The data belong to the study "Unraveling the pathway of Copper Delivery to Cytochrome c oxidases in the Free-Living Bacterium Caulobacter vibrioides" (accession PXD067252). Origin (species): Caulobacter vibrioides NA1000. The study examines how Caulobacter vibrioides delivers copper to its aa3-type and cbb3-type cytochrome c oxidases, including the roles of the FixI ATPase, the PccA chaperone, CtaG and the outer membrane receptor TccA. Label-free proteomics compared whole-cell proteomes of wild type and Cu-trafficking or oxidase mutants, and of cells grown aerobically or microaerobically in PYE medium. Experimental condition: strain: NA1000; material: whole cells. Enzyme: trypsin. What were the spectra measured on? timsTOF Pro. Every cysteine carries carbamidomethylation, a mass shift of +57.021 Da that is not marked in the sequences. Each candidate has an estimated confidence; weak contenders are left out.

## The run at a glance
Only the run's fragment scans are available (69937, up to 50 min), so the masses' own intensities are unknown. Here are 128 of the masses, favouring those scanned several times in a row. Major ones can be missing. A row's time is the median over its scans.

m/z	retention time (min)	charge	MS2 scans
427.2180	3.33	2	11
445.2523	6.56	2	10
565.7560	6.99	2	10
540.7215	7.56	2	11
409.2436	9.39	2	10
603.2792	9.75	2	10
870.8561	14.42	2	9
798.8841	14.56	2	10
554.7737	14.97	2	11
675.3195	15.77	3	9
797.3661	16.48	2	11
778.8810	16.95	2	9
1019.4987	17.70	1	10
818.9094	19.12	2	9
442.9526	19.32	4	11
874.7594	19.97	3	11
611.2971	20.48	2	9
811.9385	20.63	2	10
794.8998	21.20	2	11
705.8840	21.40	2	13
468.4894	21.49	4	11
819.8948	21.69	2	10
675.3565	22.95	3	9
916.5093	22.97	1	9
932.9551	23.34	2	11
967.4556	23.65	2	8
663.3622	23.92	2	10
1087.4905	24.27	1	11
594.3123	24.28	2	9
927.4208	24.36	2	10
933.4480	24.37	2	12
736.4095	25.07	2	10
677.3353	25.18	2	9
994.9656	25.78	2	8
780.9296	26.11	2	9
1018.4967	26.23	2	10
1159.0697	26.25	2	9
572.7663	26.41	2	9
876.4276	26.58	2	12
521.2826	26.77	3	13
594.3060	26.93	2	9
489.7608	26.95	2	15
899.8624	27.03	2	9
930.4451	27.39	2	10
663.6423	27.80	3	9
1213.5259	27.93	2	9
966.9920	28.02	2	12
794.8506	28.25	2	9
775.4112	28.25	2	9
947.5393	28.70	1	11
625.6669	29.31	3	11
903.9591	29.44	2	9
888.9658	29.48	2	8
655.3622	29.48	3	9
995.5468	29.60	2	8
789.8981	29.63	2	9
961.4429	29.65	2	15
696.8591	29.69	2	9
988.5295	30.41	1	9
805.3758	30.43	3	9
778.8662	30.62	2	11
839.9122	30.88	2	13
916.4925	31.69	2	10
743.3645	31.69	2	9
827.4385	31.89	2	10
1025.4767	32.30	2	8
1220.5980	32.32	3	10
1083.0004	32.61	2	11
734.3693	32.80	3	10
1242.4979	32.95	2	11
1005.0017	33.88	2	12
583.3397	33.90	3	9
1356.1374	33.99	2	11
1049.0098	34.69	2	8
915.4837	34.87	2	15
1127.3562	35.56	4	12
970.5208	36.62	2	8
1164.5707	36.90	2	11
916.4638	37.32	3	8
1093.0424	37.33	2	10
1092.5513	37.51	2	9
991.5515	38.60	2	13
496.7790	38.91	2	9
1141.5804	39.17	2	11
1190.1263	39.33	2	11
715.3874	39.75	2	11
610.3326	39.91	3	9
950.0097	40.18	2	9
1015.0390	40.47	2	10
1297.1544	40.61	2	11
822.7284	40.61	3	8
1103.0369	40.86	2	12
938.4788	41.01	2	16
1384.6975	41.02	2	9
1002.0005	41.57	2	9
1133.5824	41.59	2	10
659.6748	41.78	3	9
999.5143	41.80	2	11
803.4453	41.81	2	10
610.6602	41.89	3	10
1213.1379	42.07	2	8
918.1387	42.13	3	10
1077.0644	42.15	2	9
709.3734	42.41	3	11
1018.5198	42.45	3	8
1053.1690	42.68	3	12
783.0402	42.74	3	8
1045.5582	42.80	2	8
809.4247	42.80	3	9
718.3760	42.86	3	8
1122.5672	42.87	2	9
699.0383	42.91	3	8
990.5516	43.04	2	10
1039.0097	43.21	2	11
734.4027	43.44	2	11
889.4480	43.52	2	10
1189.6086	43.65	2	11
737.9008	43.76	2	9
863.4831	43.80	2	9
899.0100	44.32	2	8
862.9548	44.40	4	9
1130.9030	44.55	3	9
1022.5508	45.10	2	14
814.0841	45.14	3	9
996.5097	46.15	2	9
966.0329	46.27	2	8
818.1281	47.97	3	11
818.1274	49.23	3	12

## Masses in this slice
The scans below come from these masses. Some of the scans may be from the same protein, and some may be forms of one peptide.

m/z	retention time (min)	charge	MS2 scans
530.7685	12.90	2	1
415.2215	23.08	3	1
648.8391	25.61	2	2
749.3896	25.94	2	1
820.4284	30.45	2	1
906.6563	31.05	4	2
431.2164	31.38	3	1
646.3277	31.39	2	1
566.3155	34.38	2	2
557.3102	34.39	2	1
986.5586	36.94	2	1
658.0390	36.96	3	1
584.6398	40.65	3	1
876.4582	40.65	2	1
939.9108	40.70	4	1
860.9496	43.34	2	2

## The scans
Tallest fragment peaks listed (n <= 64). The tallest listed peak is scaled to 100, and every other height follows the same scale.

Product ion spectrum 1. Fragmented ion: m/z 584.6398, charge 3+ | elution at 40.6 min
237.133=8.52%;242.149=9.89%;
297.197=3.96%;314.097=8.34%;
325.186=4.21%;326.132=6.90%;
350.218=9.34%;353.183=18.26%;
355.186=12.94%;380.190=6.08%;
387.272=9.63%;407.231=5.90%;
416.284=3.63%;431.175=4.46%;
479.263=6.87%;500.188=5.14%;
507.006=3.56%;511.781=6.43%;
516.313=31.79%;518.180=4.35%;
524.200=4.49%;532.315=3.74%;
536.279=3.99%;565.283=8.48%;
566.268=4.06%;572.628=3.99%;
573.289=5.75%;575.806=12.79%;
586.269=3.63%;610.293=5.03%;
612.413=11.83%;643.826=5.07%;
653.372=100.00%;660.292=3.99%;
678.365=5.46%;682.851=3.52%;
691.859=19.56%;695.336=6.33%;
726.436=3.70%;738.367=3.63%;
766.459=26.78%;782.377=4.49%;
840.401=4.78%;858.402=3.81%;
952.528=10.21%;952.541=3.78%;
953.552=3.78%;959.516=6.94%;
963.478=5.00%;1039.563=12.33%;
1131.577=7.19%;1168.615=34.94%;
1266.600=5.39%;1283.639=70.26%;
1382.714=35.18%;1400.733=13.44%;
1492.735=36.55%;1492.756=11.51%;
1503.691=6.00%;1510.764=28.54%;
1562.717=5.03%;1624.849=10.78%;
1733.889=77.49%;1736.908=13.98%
Annotated peaks: [(387.272, "y3 +IVR"), (516.313, "y4 +E"), (653.372, "y5 +H"), (766.459, "y6 +I"), (952.541, "y7 +W"), (1039.563, "y8 +S"), (1168.615, "y9 +E"), (1283.639, "y10 +D"), (1382.714, "y11 +V"), (691.859, "y11(2+)"), (1510.764, "y12 +Q"), (242.149, "b2 +QL"), (511.781, "y8-NH3(2+)"), (575.806, "y9-H2O(2+)"), (1266.600, "y10-NH3"), (682.851, "y11-H2O(2+)"), (1492.756, "y12-H2O"), (353.183, "b3-NH3"), (695.336, "b6-H2O"), (782.377, "b7-H2O"), (610.293, "b10-NH3(2+)"), (380.190, "internal IHE"), (431.175, "internal VDES"), (479.263, "internal HEIV"), (566.268, "internal WIHE"), (953.552, "y7 13C")]
Candidate: QLQVDESWIHEIVR, confident, 99%

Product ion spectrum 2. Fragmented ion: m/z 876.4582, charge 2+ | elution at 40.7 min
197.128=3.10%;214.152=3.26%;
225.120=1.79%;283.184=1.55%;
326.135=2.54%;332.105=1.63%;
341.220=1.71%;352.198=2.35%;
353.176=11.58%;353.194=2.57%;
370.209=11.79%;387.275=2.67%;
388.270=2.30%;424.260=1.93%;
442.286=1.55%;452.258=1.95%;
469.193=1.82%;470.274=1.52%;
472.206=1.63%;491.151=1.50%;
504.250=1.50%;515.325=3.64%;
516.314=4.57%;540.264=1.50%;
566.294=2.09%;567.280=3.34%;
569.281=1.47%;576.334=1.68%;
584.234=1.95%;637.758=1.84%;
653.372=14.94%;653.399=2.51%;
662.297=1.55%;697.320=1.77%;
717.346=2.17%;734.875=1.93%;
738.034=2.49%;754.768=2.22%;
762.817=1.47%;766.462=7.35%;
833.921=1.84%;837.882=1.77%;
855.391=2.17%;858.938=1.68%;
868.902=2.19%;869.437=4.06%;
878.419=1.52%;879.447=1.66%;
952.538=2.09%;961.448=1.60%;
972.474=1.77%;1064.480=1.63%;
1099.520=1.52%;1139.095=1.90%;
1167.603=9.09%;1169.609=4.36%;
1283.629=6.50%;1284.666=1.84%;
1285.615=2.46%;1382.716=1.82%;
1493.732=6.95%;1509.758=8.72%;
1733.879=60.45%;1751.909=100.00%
The same neutral mass as scan 1, at another charge and at about the same time. The peaks in common include that scan's y3, y4, y5, y6, y7, y10 and y11.
Annotated peaks: [(387.275, "y3 +IVR"), (516.314, "y4 +E"), (653.372, "y5 +H"), (766.462, "y6 +I"), (952.538, "y7 +W"), (1283.629, "y10 +DES"), (1382.716, "y11 +V"), (370.209, "b3 +QLQ"), (1099.520, "b9"), (1493.732, "y12-NH3"), (225.120, "b2-NH3"), (352.198, "b3-H2O"), (353.176, "b3-NH3"), (452.258, "b4-NH3"), (566.294, "b5-H2O"), (567.280, "b5-NH3"), (214.152, "a2"), (1751.909, "prec"), (341.220, "internal LQV"), (472.206, "internal QVDE")]
Candidate: QLQVDESWIHEIVR, confident, 99%

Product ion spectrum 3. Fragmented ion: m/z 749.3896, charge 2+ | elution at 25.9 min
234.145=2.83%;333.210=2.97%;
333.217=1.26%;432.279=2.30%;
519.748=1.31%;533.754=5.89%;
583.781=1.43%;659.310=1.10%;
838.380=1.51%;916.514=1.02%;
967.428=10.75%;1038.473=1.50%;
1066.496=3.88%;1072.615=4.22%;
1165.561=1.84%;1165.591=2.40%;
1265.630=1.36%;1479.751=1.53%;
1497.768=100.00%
Annotated peaks: [(234.145, "y2 +SK"), (333.210, "y3 +V"), (432.279, "y4 +V"), (916.514, "y10"), (1072.615, "y11 +R"), (838.380, "b8"), (967.428, "b9 +E"), (1066.496, "b10 +V"), (533.754, "b10(2+)"), (1165.561, "b11 +V"), (1497.768, "prec")]
Candidate: YFDRGGAAEVVVSK, confident, 99%

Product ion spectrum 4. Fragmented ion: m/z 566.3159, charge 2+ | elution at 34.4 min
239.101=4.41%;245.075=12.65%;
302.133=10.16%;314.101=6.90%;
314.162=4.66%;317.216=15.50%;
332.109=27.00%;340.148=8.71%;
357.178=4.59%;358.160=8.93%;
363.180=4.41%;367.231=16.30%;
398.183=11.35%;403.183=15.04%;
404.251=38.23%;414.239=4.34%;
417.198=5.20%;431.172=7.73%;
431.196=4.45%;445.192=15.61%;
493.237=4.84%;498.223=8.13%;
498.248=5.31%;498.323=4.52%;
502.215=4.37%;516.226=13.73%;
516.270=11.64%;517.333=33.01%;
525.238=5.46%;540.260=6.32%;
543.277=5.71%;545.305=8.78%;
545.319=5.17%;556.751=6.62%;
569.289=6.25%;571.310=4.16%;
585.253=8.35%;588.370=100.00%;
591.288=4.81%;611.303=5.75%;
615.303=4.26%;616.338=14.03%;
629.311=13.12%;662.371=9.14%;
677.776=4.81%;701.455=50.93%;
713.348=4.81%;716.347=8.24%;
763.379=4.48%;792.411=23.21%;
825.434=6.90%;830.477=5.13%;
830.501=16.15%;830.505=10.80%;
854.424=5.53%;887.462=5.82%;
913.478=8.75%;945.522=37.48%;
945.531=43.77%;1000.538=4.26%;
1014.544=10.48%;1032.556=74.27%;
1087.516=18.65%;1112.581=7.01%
Annotated peaks: [(317.216, "y3 +IGK"), (404.251, "y4 +S"), (517.333, "y5 +L"), (588.370, "y6 +A"), (701.455, "y7 +I"), (830.501, "y8 +E"), (945.522, "y9 +D"), (1032.556, "y10 +S"), (302.133, "b3 +VSD"), (431.172, "b4 +E"), (615.303, "b6 +IA"), (1014.544, "y10-H2O"), (403.183, "a4"), (245.075, "internal DE"), (332.109, "internal SDE"), (340.148, "internal DEI-H2O"), (358.160, "internal DEI"), (445.192, "internal SDEI")]
Candidate: VSDEIALSIGK, confident, 99%

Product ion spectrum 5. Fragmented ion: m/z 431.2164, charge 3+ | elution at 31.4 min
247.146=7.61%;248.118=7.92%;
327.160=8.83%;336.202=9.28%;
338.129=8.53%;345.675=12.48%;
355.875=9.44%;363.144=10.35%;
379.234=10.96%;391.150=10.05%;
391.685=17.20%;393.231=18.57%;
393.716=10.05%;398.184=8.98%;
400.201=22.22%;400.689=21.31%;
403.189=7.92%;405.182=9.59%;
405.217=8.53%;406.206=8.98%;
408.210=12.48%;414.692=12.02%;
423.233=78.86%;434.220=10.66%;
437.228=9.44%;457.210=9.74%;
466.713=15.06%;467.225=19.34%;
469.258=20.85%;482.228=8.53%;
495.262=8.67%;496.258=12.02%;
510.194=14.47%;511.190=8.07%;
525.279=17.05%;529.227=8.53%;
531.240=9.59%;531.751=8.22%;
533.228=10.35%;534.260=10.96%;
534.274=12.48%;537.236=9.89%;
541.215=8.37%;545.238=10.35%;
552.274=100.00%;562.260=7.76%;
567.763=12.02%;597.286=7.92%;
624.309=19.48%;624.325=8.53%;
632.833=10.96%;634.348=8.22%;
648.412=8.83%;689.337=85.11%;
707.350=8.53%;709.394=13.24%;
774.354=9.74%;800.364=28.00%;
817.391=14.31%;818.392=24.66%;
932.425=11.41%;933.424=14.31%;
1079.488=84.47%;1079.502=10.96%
Annotated peaks: [(423.233, "y3 +FTR"), (552.274, "y4 +E"), (689.337, "y5 +H"), (817.391, "y6 +Q"), (932.425, "y7 +D"), (466.713, "y7(2+)"), (1079.488, "y8 +F"), (406.206, "y3-NH3"), (800.364, "y6-NH3"), (400.689, "y6-NH3(2+)"), (531.240, "y8-H2O(2+)"), (510.194, "internal DQHE")]
Candidate: VLFDQHEFTR, fairly confident, 90%

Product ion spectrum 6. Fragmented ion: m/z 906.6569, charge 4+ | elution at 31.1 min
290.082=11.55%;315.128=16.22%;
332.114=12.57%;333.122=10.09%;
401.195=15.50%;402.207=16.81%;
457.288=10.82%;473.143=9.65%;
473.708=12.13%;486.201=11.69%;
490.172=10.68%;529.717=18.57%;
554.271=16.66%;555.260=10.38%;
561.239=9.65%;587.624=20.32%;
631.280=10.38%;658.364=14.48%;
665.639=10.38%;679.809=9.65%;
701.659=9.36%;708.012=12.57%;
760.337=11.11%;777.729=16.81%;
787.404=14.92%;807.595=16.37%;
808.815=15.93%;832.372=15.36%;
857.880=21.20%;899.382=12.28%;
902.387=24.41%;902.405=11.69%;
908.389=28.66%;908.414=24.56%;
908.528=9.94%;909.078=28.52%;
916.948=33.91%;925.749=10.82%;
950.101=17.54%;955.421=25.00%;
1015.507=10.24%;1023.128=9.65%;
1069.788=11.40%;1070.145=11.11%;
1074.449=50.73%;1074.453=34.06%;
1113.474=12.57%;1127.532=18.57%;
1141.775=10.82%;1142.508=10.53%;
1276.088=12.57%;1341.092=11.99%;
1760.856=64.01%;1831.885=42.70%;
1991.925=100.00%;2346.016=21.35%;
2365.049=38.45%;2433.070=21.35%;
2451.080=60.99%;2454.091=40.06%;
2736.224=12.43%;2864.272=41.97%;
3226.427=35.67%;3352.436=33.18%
Annotated peaks: [(457.288, "y4"), (1015.507, "y9"), (1760.856, "y16"), (587.624, "y16(3+)"), (1831.885, "y17 +A"), (1991.925, "y18 +C"), (2451.080, "y22"), (2864.272, "y26"), (955.421, "y26(3+)"), (561.239, "b5"), (760.337, "b7 +QA"), (1074.453, "b10 +ANE"), (3352.436, "b31"), (2433.070, "y22-H2O"), (902.405, "prec-NH3(4+)"), (315.128, "internal ANE"), (333.122, "internal CAT")]
Candidate: SLAECQAANEVSDEQCATSWATAQKDDAEKGPR, fairly confident, 90%

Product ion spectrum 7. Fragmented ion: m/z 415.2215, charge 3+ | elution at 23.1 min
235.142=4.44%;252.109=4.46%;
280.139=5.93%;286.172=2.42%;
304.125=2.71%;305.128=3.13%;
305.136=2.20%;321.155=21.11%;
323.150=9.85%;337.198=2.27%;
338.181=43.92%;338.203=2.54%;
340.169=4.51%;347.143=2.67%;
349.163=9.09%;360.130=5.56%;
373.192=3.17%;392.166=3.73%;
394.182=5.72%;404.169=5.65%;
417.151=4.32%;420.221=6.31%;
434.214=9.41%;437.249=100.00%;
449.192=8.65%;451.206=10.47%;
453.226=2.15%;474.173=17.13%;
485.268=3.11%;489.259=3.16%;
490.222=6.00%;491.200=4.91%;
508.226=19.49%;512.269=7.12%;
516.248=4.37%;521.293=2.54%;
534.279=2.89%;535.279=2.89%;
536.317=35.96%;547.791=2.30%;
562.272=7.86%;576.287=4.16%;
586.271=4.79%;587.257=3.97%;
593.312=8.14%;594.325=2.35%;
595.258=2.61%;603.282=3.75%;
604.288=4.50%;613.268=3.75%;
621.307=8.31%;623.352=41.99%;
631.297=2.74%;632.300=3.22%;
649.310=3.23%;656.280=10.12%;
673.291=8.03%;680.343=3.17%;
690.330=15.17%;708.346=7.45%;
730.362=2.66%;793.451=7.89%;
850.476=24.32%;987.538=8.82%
Annotated peaks: [(338.181, "y2 +YR"), (437.249, "y3 +V"), (536.317, "y4 +V"), (623.352, "y5 +S"), (793.451, "y7 +GI"), (850.476, "y8 +G"), (987.538, "y9 +H"), (394.182, "b4"), (451.206, "b5 +G"), (508.226, "b6 +G"), (621.307, "b7 +I"), (708.346, "b8 +S"), (535.279, "b11(2+) +VVY"), (321.155, "y2-NH3"), (420.221, "y3-NH3"), (485.268, "y9-H2O(2+)"), (490.222, "b6-H2O"), (491.200, "b6-NH3"), (604.288, "b7-NH3"), (690.330, "b8-H2O"), (593.312, "a7"), (680.343, "a8"), (252.109, "internal HGG"), (280.139, "internal AAH")]
Candidate: NAAHGGISVVYR, leaning, 65%; else NAAHGGLSVVYR, doubtful, 30%

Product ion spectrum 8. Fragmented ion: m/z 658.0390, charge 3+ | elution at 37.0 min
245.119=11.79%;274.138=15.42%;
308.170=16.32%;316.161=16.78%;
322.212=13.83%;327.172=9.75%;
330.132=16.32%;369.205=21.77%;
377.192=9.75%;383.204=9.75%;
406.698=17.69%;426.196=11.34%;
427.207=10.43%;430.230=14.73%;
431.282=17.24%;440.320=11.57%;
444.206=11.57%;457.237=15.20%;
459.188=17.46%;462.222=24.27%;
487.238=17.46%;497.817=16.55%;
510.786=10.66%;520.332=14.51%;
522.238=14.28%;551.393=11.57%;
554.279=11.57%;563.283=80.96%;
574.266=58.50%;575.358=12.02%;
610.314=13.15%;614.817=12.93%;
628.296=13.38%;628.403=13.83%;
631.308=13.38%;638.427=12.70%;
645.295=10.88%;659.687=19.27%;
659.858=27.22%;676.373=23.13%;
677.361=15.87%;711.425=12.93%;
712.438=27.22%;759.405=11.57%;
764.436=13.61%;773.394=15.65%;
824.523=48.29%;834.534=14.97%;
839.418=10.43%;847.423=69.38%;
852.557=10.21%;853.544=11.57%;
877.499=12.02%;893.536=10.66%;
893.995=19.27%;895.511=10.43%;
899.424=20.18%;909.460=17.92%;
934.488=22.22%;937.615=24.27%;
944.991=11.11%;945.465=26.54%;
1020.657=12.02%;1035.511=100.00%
Annotated peaks: [(462.222, "y4"), (563.283, "y5 +T"), (676.373, "y6 +L"), (847.423, "y8 +GN"), (1035.511, "y10 +TS"), (274.138, "b3 +SVS"), (824.523, "b8"), (937.615, "b9 +I"), (316.161, "y3-NH3"), (773.394, "y7-NH3"), (1020.657, "b10-H2O")]
Candidate: SVSLKPVLITSGNLTEASR, fairly confident, 90%

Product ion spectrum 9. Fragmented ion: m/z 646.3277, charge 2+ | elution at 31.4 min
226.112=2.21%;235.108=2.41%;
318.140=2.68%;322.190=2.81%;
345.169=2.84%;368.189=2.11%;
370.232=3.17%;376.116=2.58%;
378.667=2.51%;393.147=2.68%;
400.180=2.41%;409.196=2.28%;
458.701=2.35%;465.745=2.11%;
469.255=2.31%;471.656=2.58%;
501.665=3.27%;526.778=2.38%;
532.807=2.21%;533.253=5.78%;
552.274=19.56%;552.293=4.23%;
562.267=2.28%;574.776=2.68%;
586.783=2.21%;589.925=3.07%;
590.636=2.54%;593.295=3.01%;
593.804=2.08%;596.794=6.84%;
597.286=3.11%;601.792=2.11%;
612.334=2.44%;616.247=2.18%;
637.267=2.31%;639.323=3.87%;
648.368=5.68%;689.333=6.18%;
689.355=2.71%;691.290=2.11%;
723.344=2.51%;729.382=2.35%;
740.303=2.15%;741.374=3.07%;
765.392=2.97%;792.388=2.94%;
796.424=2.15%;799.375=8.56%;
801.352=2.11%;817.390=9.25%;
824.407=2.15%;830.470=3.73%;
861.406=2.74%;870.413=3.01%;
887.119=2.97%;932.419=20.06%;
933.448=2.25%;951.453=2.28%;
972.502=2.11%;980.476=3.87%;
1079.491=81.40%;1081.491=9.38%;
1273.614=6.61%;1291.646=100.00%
Same neutral mass as scan 5, at another charge and at about the same time. Recurring here: that scan's y4, y5, y6, y7 and y8.
Annotated peaks: [(552.274, "y4"), (689.333, "y5 +H"), (345.169, "y5(2+)"), (817.390, "y6 +Q"), (409.196, "y6(2+)"), (932.419, "y7 +D"), (1079.491, "y8 +F"), (596.794, "y9(2+) +L"), (799.375, "y6-H2O"), (723.344, "b6-NH3")]
Candidate: VLFDQHEFTR, confident, 99%

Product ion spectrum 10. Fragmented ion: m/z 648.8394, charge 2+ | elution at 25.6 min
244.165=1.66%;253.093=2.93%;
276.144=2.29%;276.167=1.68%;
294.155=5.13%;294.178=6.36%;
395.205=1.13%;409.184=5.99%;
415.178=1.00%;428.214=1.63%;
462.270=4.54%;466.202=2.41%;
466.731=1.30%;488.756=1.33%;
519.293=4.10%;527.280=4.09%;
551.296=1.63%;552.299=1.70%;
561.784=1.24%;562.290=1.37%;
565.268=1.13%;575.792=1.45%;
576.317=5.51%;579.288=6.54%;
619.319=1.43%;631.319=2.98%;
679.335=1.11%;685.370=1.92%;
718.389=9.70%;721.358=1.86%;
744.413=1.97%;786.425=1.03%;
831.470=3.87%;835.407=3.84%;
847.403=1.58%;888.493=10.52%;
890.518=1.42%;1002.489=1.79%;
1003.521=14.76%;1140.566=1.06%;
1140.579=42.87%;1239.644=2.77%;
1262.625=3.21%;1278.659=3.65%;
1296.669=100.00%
Annotated peaks: [(294.178, "y2 +FK"), (462.270, "y4 +PA"), (519.293, "y5 +G"), (576.317, "y6 +G"), (718.389, "y8 +AA"), (831.470, "y9 +L"), (888.493, "y10 +G"), (1003.521, "y11 +D"), (1140.579, "y12 +H"), (1239.644, "y13 +V"), (294.155, "b3 +GVH"), (409.184, "b4 +D"), (466.202, "b5 +G"), (579.288, "b6 +L"), (721.358, "b8 +AA"), (835.407, "b10 +GG"), (466.731, "b11(2+) +P"), (575.792, "b13(2+) +AF"), (561.784, "y12-H2O(2+)"), (276.144, "b3-H2O"), (551.296, "a6"), (1296.669, "prec"), (253.093, "internal HD"), (562.290, "y12-H2O(2+) 13C")]
Candidate: GVHDGLAAGGPAFK, confident, 99%

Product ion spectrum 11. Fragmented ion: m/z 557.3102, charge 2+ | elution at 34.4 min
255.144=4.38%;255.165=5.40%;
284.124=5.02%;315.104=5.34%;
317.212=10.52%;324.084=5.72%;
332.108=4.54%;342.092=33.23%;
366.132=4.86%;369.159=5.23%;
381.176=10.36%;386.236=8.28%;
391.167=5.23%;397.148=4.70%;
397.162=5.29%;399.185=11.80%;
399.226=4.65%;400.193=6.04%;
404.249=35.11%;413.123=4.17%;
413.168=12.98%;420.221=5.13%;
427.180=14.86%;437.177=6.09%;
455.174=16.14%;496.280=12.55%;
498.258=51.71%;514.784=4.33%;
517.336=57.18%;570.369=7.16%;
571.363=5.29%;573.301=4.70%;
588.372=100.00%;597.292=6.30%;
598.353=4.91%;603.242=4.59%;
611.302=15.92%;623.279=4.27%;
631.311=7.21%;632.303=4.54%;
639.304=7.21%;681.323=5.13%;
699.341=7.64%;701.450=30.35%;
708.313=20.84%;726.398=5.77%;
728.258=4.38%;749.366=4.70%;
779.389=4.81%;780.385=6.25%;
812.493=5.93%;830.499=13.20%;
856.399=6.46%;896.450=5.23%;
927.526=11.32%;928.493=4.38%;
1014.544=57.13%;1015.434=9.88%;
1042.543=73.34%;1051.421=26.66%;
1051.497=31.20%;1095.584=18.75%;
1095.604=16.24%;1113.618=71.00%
Annotated peaks: [(404.249, "y4"), (517.336, "y5 +L"), (588.372, "y6 +A"), (701.450, "y7 +I"), (830.499, "y8 +E"), (927.526, "y9 +D[-18.0106]"), (1014.544, "y10 +S"), (284.124, "b3 +VSD[-18.0106]"), (413.168, "b4 +E"), (597.292, "b6 +IA"), (386.236, "y4-H2O"), (570.369, "y6-H2O"), (812.493, "y8-H2O"), (779.389, "b8-H2O"), (1113.618, "prec"), (427.180, "internal SD[-18.0106]EI")]
Candidate: VSD[-18.0106]EIALSIGK, tentative, 45%; else VS[-18.0106]DEIALSIGK, tentative, 45%

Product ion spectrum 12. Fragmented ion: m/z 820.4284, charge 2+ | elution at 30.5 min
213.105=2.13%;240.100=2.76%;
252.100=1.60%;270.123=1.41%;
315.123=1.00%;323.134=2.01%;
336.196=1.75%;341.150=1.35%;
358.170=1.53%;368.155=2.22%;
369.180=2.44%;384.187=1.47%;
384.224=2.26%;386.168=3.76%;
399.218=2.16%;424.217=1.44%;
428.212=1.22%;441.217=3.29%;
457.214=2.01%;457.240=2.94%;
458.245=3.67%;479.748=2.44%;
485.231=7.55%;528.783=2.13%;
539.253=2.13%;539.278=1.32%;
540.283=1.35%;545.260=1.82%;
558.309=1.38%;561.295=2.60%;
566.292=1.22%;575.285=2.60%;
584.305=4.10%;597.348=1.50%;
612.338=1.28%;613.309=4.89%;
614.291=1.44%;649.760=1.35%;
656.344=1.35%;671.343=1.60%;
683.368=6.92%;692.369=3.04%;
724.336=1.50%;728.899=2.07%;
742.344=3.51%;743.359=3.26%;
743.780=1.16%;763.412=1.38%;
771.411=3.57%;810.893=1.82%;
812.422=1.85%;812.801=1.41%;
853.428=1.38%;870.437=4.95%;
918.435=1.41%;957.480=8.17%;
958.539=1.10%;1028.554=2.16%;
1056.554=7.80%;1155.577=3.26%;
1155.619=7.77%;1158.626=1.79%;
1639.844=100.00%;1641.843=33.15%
Annotated peaks: [(613.309, "y5"), (742.344, "y6 +E"), (870.437, "y7 +K"), (957.480, "y8 +S"), (1056.554, "y9 +V"), (528.783, "y9(2+)"), (1155.619, "y10 +V"), (692.369, "y12(2+) +EV"), (763.412, "y14(2+) +AA"), (386.168, "b5"), (485.231, "b6 +V"), (584.305, "b7 +V"), (683.368, "b8 +V"), (539.253, "y4-NH3"), (724.336, "y6-H2O"), (853.428, "y7-NH3"), (368.155, "b5-H2O"), (566.292, "b7-H2O"), (358.170, "a5"), (457.240, "a6"), (1639.844, "prec")]
Candidate: GGAAEVVVSKEGYAFR, confident, 99%

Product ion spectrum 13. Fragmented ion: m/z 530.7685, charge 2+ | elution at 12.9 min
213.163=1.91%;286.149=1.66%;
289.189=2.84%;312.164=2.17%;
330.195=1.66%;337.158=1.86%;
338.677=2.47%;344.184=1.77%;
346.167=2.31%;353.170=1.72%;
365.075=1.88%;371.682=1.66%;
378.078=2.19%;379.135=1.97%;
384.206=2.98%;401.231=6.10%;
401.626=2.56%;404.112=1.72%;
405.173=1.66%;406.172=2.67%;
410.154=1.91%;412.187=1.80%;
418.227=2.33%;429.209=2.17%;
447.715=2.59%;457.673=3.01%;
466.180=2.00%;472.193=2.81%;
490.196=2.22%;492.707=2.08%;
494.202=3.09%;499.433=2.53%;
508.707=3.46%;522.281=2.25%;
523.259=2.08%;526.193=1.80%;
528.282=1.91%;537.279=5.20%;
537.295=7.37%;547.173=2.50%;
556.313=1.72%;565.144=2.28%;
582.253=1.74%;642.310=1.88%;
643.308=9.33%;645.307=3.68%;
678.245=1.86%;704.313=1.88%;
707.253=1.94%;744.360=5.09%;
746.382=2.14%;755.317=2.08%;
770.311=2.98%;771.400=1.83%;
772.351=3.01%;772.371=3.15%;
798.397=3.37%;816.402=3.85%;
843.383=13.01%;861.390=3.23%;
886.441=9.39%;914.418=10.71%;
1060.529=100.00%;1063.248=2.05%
Annotated peaks: [(289.189, "y3 +AAK"), (418.227, "y4 +E"), (286.149, "b2 +RE"), (528.282, "b4 +LE"), (643.308, "b5 +D"), (772.351, "b6 +E"), (843.383, "b7 +A"), (914.418, "b8 +A"), (755.317, "b6-NH3"), (1060.529, "prec")]
Candidate: RELEDEAAK, confident, 99%

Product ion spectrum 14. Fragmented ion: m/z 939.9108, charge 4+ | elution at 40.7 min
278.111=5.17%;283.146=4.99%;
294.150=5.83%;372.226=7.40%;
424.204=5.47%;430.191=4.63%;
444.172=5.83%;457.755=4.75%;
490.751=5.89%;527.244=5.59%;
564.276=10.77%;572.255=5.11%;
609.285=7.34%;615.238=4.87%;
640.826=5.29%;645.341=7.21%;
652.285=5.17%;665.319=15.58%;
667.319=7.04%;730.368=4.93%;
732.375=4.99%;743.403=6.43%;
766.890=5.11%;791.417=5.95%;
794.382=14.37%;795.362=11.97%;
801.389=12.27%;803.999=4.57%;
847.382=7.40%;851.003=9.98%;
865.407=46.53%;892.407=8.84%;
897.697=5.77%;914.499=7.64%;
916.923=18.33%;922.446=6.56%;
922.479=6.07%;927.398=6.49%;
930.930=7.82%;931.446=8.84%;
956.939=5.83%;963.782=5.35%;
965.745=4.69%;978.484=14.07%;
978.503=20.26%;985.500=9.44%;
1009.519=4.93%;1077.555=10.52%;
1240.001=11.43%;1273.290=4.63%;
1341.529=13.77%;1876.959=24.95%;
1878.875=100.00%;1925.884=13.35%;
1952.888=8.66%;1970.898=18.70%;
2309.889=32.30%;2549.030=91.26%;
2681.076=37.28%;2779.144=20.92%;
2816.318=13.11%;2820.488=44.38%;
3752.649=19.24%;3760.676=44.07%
Annotated peaks: [(294.150, "y2 +M[+15.9949]K"), (564.276, "y5 +QAA"), (665.319, "y6 +T"), (794.382, "y7 +E"), (865.407, "y8 +A"), (978.484, "y9 +I"), (1077.555, "y10 +V"), (615.238, "b6"), (2309.889, "b21"), (2549.030, "b24 +PAA"), (2779.144, "b26 +MV"), (372.226, "y4-CH4SO"), (730.368, "y7-CH4SO"), (847.382, "y8-H2O"), (424.204, "y8-H2O(2+)"), (914.499, "y9-CH4SO"), (667.319, "y13-NH3(2+)"), (430.191, "internal AETQ")]
Candidate: APESDDVDEDWDIEDDHPTGAPAAMVIAETQAAM[+15.9949]K, fairly confident, 90%

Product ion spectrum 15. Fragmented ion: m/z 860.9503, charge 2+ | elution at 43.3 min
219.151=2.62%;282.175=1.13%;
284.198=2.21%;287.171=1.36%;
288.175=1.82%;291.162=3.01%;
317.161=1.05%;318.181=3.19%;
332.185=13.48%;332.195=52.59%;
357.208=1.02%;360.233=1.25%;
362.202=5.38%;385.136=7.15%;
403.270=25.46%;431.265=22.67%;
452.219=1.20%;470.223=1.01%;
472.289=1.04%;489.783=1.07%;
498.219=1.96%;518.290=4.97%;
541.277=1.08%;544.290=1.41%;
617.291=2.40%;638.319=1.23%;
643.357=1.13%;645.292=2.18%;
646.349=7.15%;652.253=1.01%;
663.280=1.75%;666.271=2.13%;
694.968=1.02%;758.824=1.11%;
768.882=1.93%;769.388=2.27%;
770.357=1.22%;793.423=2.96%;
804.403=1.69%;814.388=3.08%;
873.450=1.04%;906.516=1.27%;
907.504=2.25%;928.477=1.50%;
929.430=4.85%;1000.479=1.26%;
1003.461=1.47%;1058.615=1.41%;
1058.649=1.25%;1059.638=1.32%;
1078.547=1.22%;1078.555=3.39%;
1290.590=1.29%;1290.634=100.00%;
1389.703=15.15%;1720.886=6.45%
Annotated peaks: [(291.162, "y3 +SGK"), (362.202, "y4 +A"), (518.290, "y6 +GV"), (646.349, "y7 +Q"), (793.423, "y8 +F"), (906.516, "y9 +L"), (1078.555, "y11 +GD"), (1290.634, "y13 +PD"), (1389.703, "y14 +V"), (768.882, "y15(2+) +F"), (804.403, "y16(2+) +A"), (332.195, "b3 +IAF"), (431.265, "b4 +V"), (643.357, "b6 +PD"), (928.477, "b9 +GDL"), (403.270, "a4"), (1720.886, "prec"), (318.181, "internal AFV"), (385.136, "internal PDGD"), (498.219, "internal PDGDL"), (645.292, "internal PDGDLF"), (769.388, "y15(2+) 13C")]
Candidate: IAFVPDGDLFQGVASGK, confident, 99%

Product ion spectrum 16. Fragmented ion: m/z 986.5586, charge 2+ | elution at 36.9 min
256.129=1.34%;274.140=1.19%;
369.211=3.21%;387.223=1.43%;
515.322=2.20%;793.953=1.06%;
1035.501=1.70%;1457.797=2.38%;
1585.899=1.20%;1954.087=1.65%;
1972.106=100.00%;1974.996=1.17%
Annotated peaks: [(1035.501, "y10"), (1457.797, "y14"), (1585.899, "y15 +K"), (274.140, "b3 +SVS"), (387.223, "b4 +L"), (515.322, "b5 +K"), (256.129, "b3-H2O"), (369.211, "b4-H2O"), (1972.106, "prec")]
Candidate: SVSLKPVLITSGNLTEASR, tentative, 60%

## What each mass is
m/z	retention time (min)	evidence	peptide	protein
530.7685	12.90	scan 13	RELEDEAAK	ibpA
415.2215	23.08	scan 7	NAAHGGISVVYR (I or L uncertain)	hpf
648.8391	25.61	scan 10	GVHDGLAAGGPAFK	ibpA
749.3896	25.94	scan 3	YFDRGGAAEVVVSK	hpf
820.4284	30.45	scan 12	GGAAEVVVSKEGYAFR	hpf
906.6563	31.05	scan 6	SLAECQAANEVSDEQCATSWATAQKDDAEKGPR	Conserved hypothetical membrane protein (A0A0H3CAP1)
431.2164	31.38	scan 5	VLFDQHEFTR	Cyclohexanone monooxygenase (A0A0H3C9A6)
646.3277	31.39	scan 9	VLFDQHEFTR	Cyclohexanone monooxygenase (A0A0H3C9A6)
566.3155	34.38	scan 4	VSDEIALSIGK	hpf
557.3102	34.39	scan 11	VSD[-18.0106]EIALSIGK (site uncertain)	hpf
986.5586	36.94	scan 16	SVSLKPVLITSGNLTEASR (uncertain)	ibpA, if the peptide is right
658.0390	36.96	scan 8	SVSLKPVLITSGNLTEASR	ibpA
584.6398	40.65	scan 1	QLQVDESWIHEIVR	Cyclohexanone monooxygenase (A0A0H3C9A6)
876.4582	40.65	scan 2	QLQVDESWIHEIVR	Cyclohexanone monooxygenase (A0A0H3C9A6)
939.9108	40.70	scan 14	APESDDVDEDWDIEDDHPTGAPAAMVIAETQAAM[+15.9949]K	hpf
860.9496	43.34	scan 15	IAFVPDGDLFQGVASGK	Cyclohexanone monooxygenase (A0A0H3C9A6)

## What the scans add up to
- Scans 1, 2, 5, 9 and 15: 3 peptides of Cyclohexanone monooxygenase (CCNA_01410, A0A0H3C9A6). These scans cover residues 239-252, 255-264 and 306-322 of its 499 residues.
- Scans 3, 4, 7, 11, 12 and 14: 5 peptides of Ribosome hibernation promoting factor (hpf, A0A0H3CE34). These scans cover residues 20-50, 116-150 and 173-184 of its 208 residues.
- Scans 8, 10 and 13: 3 peptides of Inositol ABC transporter, periplasmic inositol-binding protein IbpA (ibpA, A0A0H3C834). These scans cover residues 57-65, 181-194 and 303-321 of its 326 residues. Scan 16 may belong here too.